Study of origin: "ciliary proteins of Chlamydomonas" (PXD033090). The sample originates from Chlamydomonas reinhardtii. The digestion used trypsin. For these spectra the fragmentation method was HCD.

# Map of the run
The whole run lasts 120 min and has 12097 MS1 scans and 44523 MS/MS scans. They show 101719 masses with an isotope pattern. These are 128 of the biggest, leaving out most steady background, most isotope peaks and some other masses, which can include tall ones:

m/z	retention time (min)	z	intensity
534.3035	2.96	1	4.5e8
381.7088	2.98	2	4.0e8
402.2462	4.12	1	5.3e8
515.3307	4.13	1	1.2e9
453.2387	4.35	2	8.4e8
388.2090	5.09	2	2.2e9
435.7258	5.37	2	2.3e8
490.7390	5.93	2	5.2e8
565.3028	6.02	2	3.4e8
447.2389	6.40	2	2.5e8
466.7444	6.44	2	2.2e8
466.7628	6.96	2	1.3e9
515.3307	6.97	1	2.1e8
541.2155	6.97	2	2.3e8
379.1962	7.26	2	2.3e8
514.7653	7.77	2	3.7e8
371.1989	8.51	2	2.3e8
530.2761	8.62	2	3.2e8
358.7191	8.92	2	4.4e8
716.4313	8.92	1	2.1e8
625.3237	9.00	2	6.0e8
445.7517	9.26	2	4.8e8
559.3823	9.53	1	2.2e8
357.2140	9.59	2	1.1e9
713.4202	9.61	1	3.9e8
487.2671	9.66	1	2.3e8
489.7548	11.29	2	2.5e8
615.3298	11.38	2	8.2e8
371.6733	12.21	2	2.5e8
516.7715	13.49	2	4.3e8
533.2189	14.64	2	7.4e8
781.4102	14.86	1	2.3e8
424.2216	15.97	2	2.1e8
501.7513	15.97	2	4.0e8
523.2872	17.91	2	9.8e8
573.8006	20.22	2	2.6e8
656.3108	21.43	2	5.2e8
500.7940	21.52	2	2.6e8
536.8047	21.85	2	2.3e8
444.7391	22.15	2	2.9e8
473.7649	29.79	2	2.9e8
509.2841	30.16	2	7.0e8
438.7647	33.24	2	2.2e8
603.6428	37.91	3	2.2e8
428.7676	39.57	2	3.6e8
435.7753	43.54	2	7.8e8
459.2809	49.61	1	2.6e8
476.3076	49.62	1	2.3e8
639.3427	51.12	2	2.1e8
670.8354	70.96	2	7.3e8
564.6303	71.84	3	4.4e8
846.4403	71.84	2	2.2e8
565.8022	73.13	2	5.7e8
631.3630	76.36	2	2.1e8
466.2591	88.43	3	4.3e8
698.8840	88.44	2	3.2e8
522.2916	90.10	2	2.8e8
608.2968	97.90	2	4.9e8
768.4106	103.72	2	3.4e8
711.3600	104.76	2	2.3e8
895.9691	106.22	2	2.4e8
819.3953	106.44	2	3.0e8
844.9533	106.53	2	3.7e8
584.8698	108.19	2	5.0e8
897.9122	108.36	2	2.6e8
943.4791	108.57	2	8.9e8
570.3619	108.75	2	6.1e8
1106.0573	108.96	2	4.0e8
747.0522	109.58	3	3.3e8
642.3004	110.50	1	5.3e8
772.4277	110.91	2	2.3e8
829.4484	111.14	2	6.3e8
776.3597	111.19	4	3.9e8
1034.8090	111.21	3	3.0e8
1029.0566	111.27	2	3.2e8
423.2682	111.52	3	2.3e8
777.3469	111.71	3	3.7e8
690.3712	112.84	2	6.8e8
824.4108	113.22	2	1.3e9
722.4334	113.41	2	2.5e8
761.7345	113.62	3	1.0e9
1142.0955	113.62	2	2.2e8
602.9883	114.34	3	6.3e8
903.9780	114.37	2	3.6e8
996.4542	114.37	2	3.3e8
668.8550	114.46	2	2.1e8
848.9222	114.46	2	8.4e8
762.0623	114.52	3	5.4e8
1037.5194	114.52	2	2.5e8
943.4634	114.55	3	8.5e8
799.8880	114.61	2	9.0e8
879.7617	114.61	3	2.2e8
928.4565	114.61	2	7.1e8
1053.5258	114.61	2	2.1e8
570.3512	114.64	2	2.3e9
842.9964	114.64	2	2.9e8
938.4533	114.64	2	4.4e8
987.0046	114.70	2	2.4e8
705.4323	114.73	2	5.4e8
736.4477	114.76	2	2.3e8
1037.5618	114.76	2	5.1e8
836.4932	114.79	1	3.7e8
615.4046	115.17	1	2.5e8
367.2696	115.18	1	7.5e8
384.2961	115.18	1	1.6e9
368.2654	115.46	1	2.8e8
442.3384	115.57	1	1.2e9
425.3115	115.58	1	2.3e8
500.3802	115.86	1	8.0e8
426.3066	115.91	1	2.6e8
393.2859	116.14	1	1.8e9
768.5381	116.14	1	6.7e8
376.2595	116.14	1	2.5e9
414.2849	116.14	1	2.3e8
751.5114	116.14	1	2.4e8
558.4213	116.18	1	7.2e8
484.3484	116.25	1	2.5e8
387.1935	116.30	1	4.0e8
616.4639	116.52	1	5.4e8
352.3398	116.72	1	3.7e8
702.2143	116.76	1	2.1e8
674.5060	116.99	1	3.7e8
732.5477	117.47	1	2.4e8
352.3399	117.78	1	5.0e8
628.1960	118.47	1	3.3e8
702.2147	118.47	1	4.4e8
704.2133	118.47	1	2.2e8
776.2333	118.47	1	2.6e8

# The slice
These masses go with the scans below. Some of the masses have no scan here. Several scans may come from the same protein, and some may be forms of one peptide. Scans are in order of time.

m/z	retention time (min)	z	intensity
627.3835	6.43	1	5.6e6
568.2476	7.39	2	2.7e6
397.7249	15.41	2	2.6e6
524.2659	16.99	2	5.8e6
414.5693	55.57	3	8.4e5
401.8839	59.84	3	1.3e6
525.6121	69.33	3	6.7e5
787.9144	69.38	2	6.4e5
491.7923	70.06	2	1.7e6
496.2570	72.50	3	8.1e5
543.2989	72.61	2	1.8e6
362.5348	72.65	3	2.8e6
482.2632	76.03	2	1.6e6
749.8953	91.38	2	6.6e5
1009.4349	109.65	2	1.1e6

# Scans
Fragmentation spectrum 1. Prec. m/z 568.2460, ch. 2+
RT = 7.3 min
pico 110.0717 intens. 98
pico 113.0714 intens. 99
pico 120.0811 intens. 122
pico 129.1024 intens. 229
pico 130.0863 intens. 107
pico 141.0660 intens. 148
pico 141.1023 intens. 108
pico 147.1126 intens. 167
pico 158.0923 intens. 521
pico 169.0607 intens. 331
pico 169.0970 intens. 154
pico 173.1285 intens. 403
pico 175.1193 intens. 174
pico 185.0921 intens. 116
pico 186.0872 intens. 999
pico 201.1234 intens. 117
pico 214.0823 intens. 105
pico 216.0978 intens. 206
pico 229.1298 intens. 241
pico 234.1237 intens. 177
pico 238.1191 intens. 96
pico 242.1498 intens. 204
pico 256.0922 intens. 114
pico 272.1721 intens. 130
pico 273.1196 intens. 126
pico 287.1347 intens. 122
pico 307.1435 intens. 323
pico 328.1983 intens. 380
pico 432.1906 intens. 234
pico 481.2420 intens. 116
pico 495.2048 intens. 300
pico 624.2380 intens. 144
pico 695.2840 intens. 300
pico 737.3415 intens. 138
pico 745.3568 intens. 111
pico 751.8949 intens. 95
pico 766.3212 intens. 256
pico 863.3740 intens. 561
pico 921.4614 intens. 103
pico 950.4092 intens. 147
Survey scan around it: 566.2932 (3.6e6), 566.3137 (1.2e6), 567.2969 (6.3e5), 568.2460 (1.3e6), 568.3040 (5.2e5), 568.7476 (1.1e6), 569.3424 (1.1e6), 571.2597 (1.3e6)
Assignments: [(147.1126, "y(1) +K"), (307.1435, "y(2) +C[Carbamidomethyl]"), (495.2048, "y(4) +GM"), (695.2840, "y(6) +AE"), (766.3212, "y(7) +A"), (863.3740, "y(8) +P"), (432.1906, "y(8)++"), (950.4092, "y(9) +S"), (186.0872, "b(2) +NA"), (273.1196, "b(3) +S"), (129.1024, "y(1)-H2O"), (130.0863, "y(1)-NH3"), (169.0607, "b(2)-NH3"), (256.0922, "b(3)-NH3"), (158.0923, "a(2)"), (141.1023, "internal-PA-CO"), (169.0970, "internal-PA"), (185.0921, "internal-SP")]
Candidates, best first: {"NASPAAEGMC[Carbamidomethyl]K": "very strong"}

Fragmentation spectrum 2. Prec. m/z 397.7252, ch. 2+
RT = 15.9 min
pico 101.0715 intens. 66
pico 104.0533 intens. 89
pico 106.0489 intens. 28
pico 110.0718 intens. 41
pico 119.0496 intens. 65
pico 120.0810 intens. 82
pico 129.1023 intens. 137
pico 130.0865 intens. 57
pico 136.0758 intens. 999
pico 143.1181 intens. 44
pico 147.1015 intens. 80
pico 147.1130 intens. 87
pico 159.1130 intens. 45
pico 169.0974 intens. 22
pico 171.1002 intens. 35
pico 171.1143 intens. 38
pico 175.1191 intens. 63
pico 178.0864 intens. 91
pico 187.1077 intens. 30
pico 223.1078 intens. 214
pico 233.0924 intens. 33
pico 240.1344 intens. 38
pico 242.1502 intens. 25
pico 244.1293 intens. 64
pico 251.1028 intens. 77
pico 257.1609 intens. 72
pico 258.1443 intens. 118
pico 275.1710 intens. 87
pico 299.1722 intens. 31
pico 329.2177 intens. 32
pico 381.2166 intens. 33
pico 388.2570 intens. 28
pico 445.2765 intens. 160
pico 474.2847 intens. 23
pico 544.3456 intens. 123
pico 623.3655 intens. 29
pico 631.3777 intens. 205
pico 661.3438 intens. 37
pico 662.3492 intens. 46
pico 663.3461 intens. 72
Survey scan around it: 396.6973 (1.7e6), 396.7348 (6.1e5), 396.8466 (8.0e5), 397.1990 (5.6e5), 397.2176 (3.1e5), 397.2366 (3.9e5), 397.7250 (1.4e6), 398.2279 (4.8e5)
Assignments: [(147.1130, "y(1) +K"), (275.1710, "y(2) +Q"), (388.2570, "y(3) +L"), (445.2765, "y(4) +G"), (544.3456, "y(5) +V"), (631.3777, "y(6) +S"), (251.1028, "b(2) +YS"), (129.1023, "y(1)-H2O"), (130.0865, "y(1)-NH3"), (257.1609, "y(2)-H2O"), (258.1443, "y(2)-NH3"), (233.0924, "b(2)-H2O"), (223.1078, "a(2)"), (143.1181, "internal-GL-CO"), (159.1130, "internal-SV-CO"), (169.0974, "internal-SV-H2O"), (171.1143, "internal-GL"), (187.1077, "internal-SV"), (242.1502, "internal-LQ"), (244.1293, "internal-SVG"), (299.1722, "internal-GLQ"), (101.0715, "imm(Q)"), (136.0758, "imm(Y)")]
Candidates, best first: {"YSVGLQK": "very strong"}

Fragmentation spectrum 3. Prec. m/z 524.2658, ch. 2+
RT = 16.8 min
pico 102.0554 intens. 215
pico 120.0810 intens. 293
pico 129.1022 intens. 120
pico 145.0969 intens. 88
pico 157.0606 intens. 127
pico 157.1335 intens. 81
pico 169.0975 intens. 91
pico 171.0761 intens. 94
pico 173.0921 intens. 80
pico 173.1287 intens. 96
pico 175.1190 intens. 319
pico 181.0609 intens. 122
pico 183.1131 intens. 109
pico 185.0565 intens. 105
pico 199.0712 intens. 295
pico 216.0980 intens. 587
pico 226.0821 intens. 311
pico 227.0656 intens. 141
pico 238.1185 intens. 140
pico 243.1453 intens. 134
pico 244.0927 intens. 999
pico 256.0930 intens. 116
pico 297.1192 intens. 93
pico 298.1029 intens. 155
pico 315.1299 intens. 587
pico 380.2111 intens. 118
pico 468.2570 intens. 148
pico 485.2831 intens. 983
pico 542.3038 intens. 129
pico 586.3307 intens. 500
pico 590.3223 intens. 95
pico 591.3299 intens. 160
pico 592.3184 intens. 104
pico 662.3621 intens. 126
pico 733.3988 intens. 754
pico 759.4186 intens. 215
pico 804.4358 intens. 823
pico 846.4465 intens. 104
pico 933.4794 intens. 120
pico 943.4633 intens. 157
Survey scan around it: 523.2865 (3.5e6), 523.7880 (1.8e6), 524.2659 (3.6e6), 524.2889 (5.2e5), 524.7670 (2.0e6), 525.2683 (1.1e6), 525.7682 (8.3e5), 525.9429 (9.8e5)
Assignments: [(175.1190, "y(1) +R"), (485.2831, "y(5)"), (243.1453, "y(5)++"), (586.3307, "y(6) +T"), (733.3988, "y(7) +F"), (804.4358, "y(8) +A"), (933.4794, "y(9) +E"), (244.0927, "b(2) +NE"), (315.1299, "b(3) +A"), (468.2570, "y(5)-NH3"), (226.0821, "b(2)-H2O"), (227.0656, "b(2)-NH3"), (297.1192, "b(3)-H2O"), (298.1029, "b(3)-NH3"), (216.0980, "a(2)"), (169.0975, "internal-PA"), (102.0554, "imm(E)"), (120.0810, "imm(F)")]
Candidates, best first: {"NEAFTPAAAR": "very strong"}

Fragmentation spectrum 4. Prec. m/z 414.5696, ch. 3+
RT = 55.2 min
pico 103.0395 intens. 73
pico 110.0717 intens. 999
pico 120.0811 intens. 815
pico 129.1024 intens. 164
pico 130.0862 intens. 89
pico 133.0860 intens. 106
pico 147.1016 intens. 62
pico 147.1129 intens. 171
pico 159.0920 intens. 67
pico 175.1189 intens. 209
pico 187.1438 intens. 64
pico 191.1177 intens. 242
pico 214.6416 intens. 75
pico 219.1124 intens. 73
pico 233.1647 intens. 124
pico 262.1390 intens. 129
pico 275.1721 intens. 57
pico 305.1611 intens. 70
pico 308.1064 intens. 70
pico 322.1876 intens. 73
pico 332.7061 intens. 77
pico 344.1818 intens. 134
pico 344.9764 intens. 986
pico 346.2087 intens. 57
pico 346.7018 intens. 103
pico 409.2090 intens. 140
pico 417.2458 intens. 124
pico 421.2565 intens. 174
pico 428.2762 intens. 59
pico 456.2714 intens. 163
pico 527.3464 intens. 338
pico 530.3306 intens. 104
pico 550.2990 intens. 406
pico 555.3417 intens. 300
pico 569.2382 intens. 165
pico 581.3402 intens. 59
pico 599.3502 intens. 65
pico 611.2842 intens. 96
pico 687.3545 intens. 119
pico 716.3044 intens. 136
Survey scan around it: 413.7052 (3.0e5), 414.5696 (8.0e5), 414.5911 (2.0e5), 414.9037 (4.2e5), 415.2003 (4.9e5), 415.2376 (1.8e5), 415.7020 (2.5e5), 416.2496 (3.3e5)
Assignments: [(175.1189, "y(1) +R"), (322.1876, "y(2) +F"), (421.2565, "y(3) +V"), (550.2990, "y(4) +E"), (687.3545, "y(5) +H"), (344.1818, "y(5)++"), (456.2714, "b(3) +RLW"), (555.3417, "b(4) +V"), (346.7018, "b(5)++ +H"), (305.1611, "y(2)-NH3"), (428.2762, "a(3)"), (527.3464, "a(4)"), (110.0717, "imm(H)"), (120.0811, "imm(F)"), (159.0920, "imm(W)")]
Candidates, best first: {"RLWVHEVFR": "very strong"}

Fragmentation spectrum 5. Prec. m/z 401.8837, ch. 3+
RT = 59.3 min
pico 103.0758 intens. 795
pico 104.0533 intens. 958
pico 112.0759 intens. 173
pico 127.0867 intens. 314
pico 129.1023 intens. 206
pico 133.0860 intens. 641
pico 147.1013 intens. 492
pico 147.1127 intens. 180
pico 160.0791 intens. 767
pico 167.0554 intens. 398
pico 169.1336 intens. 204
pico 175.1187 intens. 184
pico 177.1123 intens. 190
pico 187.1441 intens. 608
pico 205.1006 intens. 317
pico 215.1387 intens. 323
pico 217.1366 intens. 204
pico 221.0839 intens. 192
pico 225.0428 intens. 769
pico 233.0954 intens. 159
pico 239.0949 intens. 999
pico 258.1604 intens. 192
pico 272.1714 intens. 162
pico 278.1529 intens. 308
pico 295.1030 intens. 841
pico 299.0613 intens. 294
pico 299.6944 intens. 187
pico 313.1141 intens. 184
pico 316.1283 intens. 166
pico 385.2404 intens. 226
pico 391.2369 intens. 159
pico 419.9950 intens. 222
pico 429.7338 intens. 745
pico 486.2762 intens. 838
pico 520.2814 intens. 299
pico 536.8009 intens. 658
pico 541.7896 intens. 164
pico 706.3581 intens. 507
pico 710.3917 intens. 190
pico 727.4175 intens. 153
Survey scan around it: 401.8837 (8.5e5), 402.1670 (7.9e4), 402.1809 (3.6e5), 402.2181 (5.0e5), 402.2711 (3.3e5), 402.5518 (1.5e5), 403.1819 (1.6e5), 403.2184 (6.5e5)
Assignments: [(175.1187, "y(1) +R"), (272.1714, "y(2) +P"), (299.6944, "y(5)++ +AVR"), (727.4175, "y(6) +E"), (429.7338, "y(7)++ +M"), (486.2762, "y(8)++ +I"), (536.8009, "y(9)++ +T"), (233.0954, "b(2) +MT"), (710.3917, "y(6)-NH3"), (205.1006, "a(2)"), (104.0533, "imm(M)")]
Candidates, best first: {"MTIMEAVRPR": "very strong"}

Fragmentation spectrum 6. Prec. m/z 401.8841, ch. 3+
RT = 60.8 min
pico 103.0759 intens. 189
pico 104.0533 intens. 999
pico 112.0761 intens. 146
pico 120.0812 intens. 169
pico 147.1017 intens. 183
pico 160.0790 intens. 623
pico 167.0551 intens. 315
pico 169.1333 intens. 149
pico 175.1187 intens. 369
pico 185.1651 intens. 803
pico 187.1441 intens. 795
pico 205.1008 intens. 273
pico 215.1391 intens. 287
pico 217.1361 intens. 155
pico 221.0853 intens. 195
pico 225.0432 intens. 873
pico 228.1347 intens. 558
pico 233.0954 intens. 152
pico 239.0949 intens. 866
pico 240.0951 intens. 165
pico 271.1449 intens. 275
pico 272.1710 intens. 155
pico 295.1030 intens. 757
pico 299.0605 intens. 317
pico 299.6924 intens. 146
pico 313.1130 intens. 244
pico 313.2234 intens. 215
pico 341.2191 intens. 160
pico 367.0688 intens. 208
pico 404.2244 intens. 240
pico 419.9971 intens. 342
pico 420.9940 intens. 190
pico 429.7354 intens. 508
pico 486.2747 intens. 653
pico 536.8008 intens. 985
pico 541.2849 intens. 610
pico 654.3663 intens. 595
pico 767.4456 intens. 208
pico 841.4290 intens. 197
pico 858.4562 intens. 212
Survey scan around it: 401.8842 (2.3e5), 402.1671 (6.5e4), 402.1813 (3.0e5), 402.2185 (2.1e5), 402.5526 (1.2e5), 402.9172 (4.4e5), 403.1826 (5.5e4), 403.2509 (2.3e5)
The same precursor as scan 5, but 2 min later. Shared peaks include that scan's b(2), y(1), y(2), y(5)++, y(7)++, y(8)++ and y(9)++.
Assignments: [(175.1187, "y(1) +R"), (272.1710, "y(2) +P"), (299.6924, "y(5)++ +AVR"), (858.4562, "y(7) +ME"), (429.7354, "y(7)++"), (486.2747, "y(8)++ +I"), (536.8008, "y(9)++ +T"), (233.0954, "b(2) +MT"), (841.4290, "y(7)-NH3"), (205.1008, "a(2)"), (104.0533, "imm(M)")]
Candidates, best first: {"MTIMEAVRPR": "very strong"}

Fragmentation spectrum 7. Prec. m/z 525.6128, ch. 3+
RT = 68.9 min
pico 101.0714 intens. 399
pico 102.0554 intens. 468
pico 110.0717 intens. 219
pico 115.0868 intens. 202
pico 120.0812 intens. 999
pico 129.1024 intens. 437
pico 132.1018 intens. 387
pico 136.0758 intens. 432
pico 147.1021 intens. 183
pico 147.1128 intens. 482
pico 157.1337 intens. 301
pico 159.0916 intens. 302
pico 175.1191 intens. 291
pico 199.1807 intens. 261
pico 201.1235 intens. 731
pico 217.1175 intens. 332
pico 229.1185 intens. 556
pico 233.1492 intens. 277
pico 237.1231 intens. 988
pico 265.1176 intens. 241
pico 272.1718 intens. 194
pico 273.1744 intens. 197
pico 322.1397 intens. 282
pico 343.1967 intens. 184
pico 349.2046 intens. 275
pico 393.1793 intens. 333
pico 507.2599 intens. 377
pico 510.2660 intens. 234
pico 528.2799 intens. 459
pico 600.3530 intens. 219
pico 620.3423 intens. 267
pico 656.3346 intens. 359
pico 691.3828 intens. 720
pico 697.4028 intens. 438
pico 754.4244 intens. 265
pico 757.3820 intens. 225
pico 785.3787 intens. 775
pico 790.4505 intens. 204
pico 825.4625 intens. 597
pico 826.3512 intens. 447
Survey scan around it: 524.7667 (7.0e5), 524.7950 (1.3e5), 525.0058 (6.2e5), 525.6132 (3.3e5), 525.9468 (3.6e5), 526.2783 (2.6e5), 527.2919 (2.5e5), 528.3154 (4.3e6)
Assignments: [(147.1128, "y(1) +K"), (507.2599, "y(4) +C[Carbamidomethyl]SI"), (620.3423, "y(5) +L"), (691.3828, "y(6) +A"), (790.4505, "y(7) +V"), (528.2799, "b(4)"), (656.3346, "b(5) +Q"), (785.3787, "b(6) +E"), (129.1024, "y(1)-H2O"), (510.2660, "b(4)-H2O"), (102.0554, "a(1)"), (757.3820, "a(6)"), (101.0714, "imm(Q)")]
Candidates, best first: {"ERLEQEVALC[Carbamidomethyl]SIK": "very strong"}

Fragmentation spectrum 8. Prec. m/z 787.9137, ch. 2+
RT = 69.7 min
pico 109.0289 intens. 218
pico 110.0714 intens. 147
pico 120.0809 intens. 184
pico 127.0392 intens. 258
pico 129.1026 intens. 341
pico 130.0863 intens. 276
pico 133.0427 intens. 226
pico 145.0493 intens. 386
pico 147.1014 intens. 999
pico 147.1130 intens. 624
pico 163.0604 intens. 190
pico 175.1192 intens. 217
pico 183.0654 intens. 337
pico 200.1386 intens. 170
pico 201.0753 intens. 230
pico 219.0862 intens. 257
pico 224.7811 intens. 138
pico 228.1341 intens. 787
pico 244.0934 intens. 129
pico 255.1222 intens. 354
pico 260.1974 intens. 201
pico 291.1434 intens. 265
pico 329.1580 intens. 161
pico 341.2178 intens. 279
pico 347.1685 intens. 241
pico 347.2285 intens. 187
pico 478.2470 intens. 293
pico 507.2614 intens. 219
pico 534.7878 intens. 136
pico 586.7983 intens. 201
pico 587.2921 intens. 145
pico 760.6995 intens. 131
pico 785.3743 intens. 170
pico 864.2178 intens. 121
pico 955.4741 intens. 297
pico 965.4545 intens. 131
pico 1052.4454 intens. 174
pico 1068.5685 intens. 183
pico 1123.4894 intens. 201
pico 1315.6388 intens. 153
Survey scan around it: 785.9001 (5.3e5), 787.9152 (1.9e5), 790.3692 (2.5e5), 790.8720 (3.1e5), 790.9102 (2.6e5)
The same neutral mass as scan 7, at another charge. The peaks in common include that scan's b(6), y(1) and y(4).
Assignments: [(147.1130, "y(1) +K"), (260.1974, "y(2) +I"), (347.2285, "y(3) +S"), (507.2614, "y(4) +C[Carbamidomethyl]"), (785.3743, "b(6)"), (955.4741, "b(8) +VA"), (478.2470, "b(8)++"), (1068.5685, "b(9) +L"), (534.7878, "b(9)++"), (1315.6388, "b(11) +C[Carbamidomethyl]S"), (129.1026, "y(1)-H2O"), (130.0863, "y(1)-NH3"), (133.0427, "imm(C(cam))")]
Candidates, best first: {"ERLEQEVALC[Carbamidomethyl]SIK": "very strong"}

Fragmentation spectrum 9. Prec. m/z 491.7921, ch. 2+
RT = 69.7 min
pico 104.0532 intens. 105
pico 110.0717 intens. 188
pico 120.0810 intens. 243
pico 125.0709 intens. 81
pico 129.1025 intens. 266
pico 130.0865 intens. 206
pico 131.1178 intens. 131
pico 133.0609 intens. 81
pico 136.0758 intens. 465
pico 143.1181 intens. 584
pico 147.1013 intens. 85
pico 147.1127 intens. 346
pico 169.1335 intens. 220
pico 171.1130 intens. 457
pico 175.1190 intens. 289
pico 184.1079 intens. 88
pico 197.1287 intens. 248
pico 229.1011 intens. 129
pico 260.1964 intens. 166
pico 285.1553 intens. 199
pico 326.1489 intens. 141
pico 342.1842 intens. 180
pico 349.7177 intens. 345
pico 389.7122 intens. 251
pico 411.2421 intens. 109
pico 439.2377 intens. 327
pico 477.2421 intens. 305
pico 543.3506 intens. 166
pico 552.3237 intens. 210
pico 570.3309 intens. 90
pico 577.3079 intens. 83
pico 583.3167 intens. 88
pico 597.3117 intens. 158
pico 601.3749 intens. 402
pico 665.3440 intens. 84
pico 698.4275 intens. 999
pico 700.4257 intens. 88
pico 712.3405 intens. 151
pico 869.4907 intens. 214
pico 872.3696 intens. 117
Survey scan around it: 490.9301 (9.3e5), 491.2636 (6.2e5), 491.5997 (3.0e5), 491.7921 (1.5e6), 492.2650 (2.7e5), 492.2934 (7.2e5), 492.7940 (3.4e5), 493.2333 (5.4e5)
Assignments: [(147.1127, "y(1) +K"), (260.1964, "y(2) +I"), (601.3749, "y(5) +PMI"), (698.4275, "y(6) +P"), (349.7177, "y(6)++"), (869.4907, "y(8) +GN"), (171.1130, "b(2) +LG"), (285.1553, "b(3) +N"), (129.1025, "y(1)-H2O"), (130.0865, "y(1)-NH3"), (143.1181, "a(2)"), (229.1011, "internal-PM"), (342.1842, "internal-PMI"), (439.2377, "internal-PPMI"), (552.3237, "internal-PPMII"), (104.0532, "imm(M)")]
Candidates, best first: {"LGNPPMIIK": "very strong"}

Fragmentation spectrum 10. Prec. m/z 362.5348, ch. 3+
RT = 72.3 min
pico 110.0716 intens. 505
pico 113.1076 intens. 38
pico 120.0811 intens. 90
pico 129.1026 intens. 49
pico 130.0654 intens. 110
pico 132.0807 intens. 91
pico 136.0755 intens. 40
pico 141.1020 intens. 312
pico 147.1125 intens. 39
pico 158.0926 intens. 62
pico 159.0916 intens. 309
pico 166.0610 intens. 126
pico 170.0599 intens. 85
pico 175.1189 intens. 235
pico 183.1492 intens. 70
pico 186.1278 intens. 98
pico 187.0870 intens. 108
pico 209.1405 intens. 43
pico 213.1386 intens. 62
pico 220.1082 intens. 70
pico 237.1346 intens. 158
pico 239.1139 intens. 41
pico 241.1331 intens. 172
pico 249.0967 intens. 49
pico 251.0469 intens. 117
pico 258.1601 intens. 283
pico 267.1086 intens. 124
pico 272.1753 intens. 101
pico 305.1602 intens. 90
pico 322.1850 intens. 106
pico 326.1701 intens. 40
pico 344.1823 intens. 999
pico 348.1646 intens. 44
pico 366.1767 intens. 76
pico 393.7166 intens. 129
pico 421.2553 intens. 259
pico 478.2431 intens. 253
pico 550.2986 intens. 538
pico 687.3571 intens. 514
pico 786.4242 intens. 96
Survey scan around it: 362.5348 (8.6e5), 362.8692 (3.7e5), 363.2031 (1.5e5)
Compared with scan 4, this peptide measures about 156.10 Da lighter. Shared peaks include scan 4's y(1), y(2), y(3), y(4), y(5) and y(5)++.
Assignments: [(175.1189, "y(1) +R"), (322.1850, "y(2) +F"), (421.2553, "y(3) +V"), (550.2986, "y(4) +E"), (687.3571, "y(5) +H"), (344.1823, "y(5)++"), (786.4242, "y(6) +V"), (393.7166, "y(6)++"), (158.0926, "y(1)-NH3"), (305.1602, "y(2)-NH3"), (478.2431, "y(7)-NH3++"), (272.1753, "a(2)"), (209.1405, "internal-VH-CO"), (237.1346, "internal-VH"), (239.1139, "internal-HE-CO"), (249.0967, "internal-HE-H2O"), (267.1086, "internal-HE"), (348.1646, "internal-VHE-H2O"), (366.1767, "internal-VHE"), (110.0716, "imm(H)"), (120.0811, "imm(F)"), (159.0916, "imm(W)")]
Candidates, best first: {"LWVHEVFR": "very strong"}

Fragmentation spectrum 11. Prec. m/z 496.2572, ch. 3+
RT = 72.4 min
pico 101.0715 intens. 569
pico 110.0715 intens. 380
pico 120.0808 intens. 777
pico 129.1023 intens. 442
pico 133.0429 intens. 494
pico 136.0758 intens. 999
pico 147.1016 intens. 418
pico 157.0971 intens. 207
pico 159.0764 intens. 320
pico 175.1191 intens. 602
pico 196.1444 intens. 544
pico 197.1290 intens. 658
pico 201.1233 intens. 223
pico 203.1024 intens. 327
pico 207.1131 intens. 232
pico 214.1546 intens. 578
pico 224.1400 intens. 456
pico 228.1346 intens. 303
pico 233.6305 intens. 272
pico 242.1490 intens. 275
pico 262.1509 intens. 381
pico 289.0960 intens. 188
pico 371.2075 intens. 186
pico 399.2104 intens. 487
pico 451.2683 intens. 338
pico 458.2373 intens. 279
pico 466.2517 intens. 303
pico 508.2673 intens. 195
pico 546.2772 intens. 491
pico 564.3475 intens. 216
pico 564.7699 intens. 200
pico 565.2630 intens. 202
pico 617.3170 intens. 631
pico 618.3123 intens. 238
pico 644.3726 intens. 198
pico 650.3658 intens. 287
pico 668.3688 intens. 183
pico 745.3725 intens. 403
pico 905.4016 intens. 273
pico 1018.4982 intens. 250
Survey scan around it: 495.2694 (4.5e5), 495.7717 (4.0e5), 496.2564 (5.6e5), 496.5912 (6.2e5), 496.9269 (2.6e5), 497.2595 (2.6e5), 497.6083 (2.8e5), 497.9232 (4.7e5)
Assignments: [(175.1191, "y(1) +R"), (262.1509, "y(2) +S"), (399.2104, "y(3) +H"), (546.2772, "y(4) +F"), (617.3170, "y(5) +A"), (745.3725, "y(6) +Q"), (905.4016, "y(7) +C[Carbamidomethyl]"), (1018.4982, "y(8) +L"), (242.1490, "b(2) +QL"), (564.7699, "y(9)-H2O++"), (565.2630, "y(9)-NH3++"), (224.1400, "b(2)-H2O"), (451.2683, "b(4)-H2O"), (564.3475, "b(5)-H2O"), (101.0715, "a(1)"), (214.1546, "a(2)"), (228.1346, "internal-VQ"), (289.0960, "internal-C[Carbamidomethyl]Q"), (110.0715, "imm(H)"), (120.0808, "imm(F)"), (133.0429, "imm(C(cam))")]
Candidates, best first: {"QLVQLC[Carbamidomethyl]QAFHSR": "very strong"}

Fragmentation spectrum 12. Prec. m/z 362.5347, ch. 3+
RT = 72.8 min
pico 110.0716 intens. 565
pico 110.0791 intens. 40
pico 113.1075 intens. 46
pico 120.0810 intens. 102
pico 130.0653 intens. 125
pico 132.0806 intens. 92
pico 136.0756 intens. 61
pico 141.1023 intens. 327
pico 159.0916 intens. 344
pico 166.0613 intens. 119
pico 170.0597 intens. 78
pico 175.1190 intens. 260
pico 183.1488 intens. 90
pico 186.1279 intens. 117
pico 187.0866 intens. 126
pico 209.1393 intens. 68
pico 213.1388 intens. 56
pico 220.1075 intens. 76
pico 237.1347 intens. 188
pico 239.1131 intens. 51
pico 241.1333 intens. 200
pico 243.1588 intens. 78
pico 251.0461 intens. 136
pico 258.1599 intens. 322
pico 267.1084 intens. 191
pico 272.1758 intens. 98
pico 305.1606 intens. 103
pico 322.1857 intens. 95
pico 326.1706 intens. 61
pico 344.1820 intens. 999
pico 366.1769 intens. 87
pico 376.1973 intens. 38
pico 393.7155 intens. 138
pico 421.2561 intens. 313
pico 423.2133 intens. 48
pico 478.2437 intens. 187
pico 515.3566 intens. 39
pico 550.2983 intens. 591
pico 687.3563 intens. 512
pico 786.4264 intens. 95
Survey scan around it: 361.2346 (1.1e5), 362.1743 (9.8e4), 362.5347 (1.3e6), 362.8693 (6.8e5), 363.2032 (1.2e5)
Same precursor as scan 10. The peaks in common include scan 10's y(1), y(2), y(3), y(4), y(5), y(5)++, y(6) and y(6)++.
Assignments: [(175.1190, "y(1) +R"), (322.1857, "y(2) +F"), (421.2561, "y(3) +V"), (550.2983, "y(4) +E"), (687.3563, "y(5) +H"), (344.1820, "y(5)++"), (786.4264, "y(6) +V"), (393.7155, "y(6)++"), (305.1606, "y(2)-NH3"), (478.2437, "y(7)-NH3++"), (272.1758, "a(2)"), (209.1393, "internal-VH-CO"), (237.1347, "internal-VH"), (239.1131, "internal-HE-CO"), (267.1084, "internal-HE"), (366.1769, "internal-VHE"), (423.2133, "internal-WVH"), (110.0716, "imm(H)"), (120.0810, "imm(F)"), (159.0916, "imm(W)")]
Candidates, best first: {"LWVHEVFR": "very strong"}

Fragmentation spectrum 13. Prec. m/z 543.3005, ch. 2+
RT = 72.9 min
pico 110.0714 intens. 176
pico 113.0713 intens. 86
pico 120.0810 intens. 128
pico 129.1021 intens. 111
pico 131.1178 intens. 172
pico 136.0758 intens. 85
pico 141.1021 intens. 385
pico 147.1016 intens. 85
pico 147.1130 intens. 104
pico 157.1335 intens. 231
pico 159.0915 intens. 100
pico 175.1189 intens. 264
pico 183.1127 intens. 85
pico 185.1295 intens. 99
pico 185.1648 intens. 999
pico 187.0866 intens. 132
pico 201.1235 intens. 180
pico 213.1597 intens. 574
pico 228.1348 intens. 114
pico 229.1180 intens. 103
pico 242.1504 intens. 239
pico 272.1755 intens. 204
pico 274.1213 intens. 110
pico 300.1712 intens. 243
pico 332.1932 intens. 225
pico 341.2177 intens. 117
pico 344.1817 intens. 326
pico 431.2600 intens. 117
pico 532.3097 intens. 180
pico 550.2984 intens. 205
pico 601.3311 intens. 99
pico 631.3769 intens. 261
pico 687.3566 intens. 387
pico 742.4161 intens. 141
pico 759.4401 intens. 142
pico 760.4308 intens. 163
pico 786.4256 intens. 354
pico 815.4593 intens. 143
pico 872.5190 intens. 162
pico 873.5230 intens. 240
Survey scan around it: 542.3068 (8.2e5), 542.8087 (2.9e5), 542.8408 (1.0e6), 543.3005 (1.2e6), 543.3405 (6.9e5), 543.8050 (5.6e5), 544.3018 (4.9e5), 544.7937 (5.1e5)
The same neutral mass as scan 10, at another charge. Shared peaks include scan 10's y(1), y(4), y(5), y(5)++ and y(6).
Assignments: [(175.1189, "y(1) +R"), (550.2984, "y(4) +EVF"), (687.3566, "y(5) +H"), (344.1817, "y(5)++"), (786.4256, "y(6) +V"), (300.1712, "b(2) +LW"), (272.1755, "a(2)"), (110.0714, "imm(H)"), (120.0810, "imm(F)"), (159.0915, "imm(W)")]
Candidates, best first: {"LWVHEVFR": "very strong"}
Probable second peptide in the scan: LVIQVTVGQK, charge 2, m/z 542.84; its peaks: y(1) 147.1130, b(2) 213.1597, y(3) 332.1932, y(4) 431.2600, y(5) 532.3097, y(6) 631.3769, y(7) 759.4401, y(8) 872.5190

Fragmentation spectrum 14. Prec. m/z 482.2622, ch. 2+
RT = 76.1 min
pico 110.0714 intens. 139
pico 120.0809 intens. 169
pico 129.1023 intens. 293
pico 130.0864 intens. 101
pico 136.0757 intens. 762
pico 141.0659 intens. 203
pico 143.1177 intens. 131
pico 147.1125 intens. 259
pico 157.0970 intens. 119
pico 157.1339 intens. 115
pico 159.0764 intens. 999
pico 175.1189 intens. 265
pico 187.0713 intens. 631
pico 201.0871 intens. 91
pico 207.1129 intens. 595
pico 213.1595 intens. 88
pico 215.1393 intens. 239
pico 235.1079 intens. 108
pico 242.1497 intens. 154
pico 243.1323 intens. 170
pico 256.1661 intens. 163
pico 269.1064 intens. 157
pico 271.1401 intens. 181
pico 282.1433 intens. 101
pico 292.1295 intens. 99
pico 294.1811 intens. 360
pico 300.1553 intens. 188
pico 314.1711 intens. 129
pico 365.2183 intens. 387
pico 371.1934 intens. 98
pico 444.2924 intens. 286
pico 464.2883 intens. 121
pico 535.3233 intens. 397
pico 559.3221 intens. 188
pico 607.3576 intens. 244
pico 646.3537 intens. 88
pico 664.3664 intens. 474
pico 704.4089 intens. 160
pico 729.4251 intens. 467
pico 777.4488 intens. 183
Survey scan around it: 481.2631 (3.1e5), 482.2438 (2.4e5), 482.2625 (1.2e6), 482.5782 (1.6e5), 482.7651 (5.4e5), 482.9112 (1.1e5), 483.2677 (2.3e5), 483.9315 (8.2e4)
Assignments: [(147.1125, "y(1) +K"), (294.1811, "y(2) +F"), (365.2183, "y(3) +A"), (464.2883, "y(4) +V"), (535.3233, "y(5) +A"), (664.3664, "y(6) +E"), (777.4488, "y(7) +L"), (187.0713, "b(2) +DA"), (300.1553, "b(3) +L"), (129.1023, "y(1)-H2O"), (130.0864, "y(1)-NH3"), (646.3537, "y(6)-H2O"), (282.1433, "b(3)-H2O"), (159.0764, "a(2)"), (201.0871, "internal-EA"), (215.1393, "internal-LE-CO"), (242.1497, "internal-AVA"), (243.1323, "internal-LE"), (314.1711, "internal-ALE"), (371.1934, "internal-EAVA"), (120.0809, "imm(F)")]
Candidates, best first: {"DALEAVAFK": "very strong"}

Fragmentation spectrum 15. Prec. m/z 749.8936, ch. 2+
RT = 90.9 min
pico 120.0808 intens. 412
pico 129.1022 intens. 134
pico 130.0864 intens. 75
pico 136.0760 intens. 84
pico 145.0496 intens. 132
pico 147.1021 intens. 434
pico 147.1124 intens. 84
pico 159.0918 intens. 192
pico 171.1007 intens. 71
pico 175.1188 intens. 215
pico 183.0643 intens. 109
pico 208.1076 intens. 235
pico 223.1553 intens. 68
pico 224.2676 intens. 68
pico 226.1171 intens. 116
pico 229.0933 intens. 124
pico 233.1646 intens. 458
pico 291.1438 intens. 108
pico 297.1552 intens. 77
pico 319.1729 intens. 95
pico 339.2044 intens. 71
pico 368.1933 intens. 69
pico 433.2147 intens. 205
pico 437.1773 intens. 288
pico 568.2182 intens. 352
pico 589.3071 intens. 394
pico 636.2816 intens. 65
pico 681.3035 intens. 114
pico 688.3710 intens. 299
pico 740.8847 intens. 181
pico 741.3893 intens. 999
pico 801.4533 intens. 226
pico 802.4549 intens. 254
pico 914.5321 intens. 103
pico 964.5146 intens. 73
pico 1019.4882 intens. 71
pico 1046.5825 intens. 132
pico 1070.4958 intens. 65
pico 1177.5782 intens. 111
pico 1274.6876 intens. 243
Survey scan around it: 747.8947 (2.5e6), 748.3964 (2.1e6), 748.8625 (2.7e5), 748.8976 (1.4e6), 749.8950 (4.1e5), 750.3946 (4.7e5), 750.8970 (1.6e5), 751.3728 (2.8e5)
Assignments: [(175.1188, "y(1) +R"), (319.1729, "y(3) +SG"), (433.2147, "y(5) +GG"), (589.3071, "y(7) +GV"), (688.3710, "y(8) +V"), (801.4533, "y(9) +L"), (914.5321, "y(10) +L"), (226.1171, "b(2) +QP"), (208.1076, "b(2)-H2O"), (437.1773, "b(5)-NH3"), (568.2182, "b(6)-NH3"), (681.3035, "b(7)-NH3"), (740.8847, "prec-H2O++"), (741.3893, "prec-NH3++"), (229.0933, "internal-GGN")]
Candidates, best first: {"QPGGNMLLVGVGGSGR": "very strong"}

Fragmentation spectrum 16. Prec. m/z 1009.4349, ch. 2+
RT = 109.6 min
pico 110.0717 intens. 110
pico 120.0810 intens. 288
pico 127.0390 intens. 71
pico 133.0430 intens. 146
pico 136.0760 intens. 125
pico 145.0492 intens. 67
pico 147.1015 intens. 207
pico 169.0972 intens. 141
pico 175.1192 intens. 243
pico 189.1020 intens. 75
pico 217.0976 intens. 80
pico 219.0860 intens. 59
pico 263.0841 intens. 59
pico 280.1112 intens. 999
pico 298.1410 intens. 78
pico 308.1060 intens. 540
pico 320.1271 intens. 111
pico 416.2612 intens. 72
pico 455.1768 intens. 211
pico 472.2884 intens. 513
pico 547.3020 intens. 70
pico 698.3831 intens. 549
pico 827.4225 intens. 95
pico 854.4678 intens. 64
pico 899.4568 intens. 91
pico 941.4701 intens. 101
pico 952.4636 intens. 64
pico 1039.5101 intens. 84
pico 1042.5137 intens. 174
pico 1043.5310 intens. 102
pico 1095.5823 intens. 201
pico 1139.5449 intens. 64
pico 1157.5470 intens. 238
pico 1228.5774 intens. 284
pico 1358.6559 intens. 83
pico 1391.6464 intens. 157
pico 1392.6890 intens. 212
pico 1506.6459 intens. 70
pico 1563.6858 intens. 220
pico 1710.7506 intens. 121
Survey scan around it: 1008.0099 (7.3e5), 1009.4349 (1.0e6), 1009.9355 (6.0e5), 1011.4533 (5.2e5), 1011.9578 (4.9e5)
Assignments: [(175.1192, "y(1) +R"), (472.2884, "y(4) +PSL"), (698.3831, "y(6) +PE"), (827.4225, "y(7) +E"), (941.4701, "y(8) +N"), (1042.5137, "y(9) +T"), (1157.5470, "y(10) +D"), (1228.5774, "y(11) +A"), (1391.6464, "y(12) +Y"), (1563.6858, "y(14) +GD"), (1710.7506, "y(15) +F"), (308.1060, "b(2) +C[Carbamidomethyl]F"), (455.1768, "b(3) +F"), (1139.5449, "y(10)-H2O"), (133.0430, "a(1)"), (280.1112, "a(2)"), (120.0810, "imm(F)"), (136.0760, "imm(Y)")]
Candidates, best first: {"C[Carbamidomethyl]FFGDYADTNEPEPSLR": "very strong"}

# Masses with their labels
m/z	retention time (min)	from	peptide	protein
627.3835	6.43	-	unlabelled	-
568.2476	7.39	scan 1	NASPAAEGMC[Carbamidomethyl]K	AAA+ ATPase domain-containing protein (A0A2K3CUR8)
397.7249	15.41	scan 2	YSVGLQK	AAA+ ATPase domain-containing protein (A0A2K3CUR8)
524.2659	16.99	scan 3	NEAFTPAAAR	AAA+ ATPase domain-containing protein (A0A2K3CUR8)
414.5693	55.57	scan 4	RLWVHEVFR	AAA+ ATPase domain-containing protein (A0A2K3CUR8)
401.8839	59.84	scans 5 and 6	MTIMEAVRPR	AAA+ ATPase domain-containing protein (A0A2K3CUR8)
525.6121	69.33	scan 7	ERLEQEVALC[Carbamidomethyl]SIK	AAA+ ATPase domain-containing protein (A0A2K3CUR8)
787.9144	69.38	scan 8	ERLEQEVALC[Carbamidomethyl]SIK	AAA+ ATPase domain-containing protein (A0A2K3CUR8)
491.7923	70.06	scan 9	LGNPPMIIK	AAA+ ATPase domain-containing protein (A0A2K3CUR8)
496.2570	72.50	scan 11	QLVQLC[Carbamidomethyl]QAFHSR	AAA+ ATPase domain-containing protein (A0A2K3CUR8)
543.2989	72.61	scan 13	LWVHEVFR	AAA+ ATPase domain-containing protein (A0A2K3CUR8)
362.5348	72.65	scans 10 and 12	LWVHEVFR	AAA+ ATPase domain-containing protein (A0A2K3CUR8)
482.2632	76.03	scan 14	DALEAVAFK	AAA+ ATPase domain-containing protein (A0A2K3CUR8)
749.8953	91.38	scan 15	QPGGNMLLVGVGGSGR	AAA+ ATPase domain-containing protein (A0A2K3CUR8)
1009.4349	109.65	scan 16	C[Carbamidomethyl]FFGDYADTNEPEPSLR	AAA+ ATPase domain-containing protein (A0A2K3CUR8)

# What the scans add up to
- Scans 1, 2, 3, 4, 5, 6, 7, 8, 9, 10, 11, 12, 13, 14, 15 and 16: 12 peptides of AAA+ ATPase domain-containing protein (CHLRE_16g685450v5, A0A2K3CUR8). These scans cover residues 2377-2385, 2443-2459, 2510-2525, 2609-2618, 2680-2688, 2702-2713, 2761-2767, 2871-2879, 2947-2967 and 3032-3044 of its 4209 residues.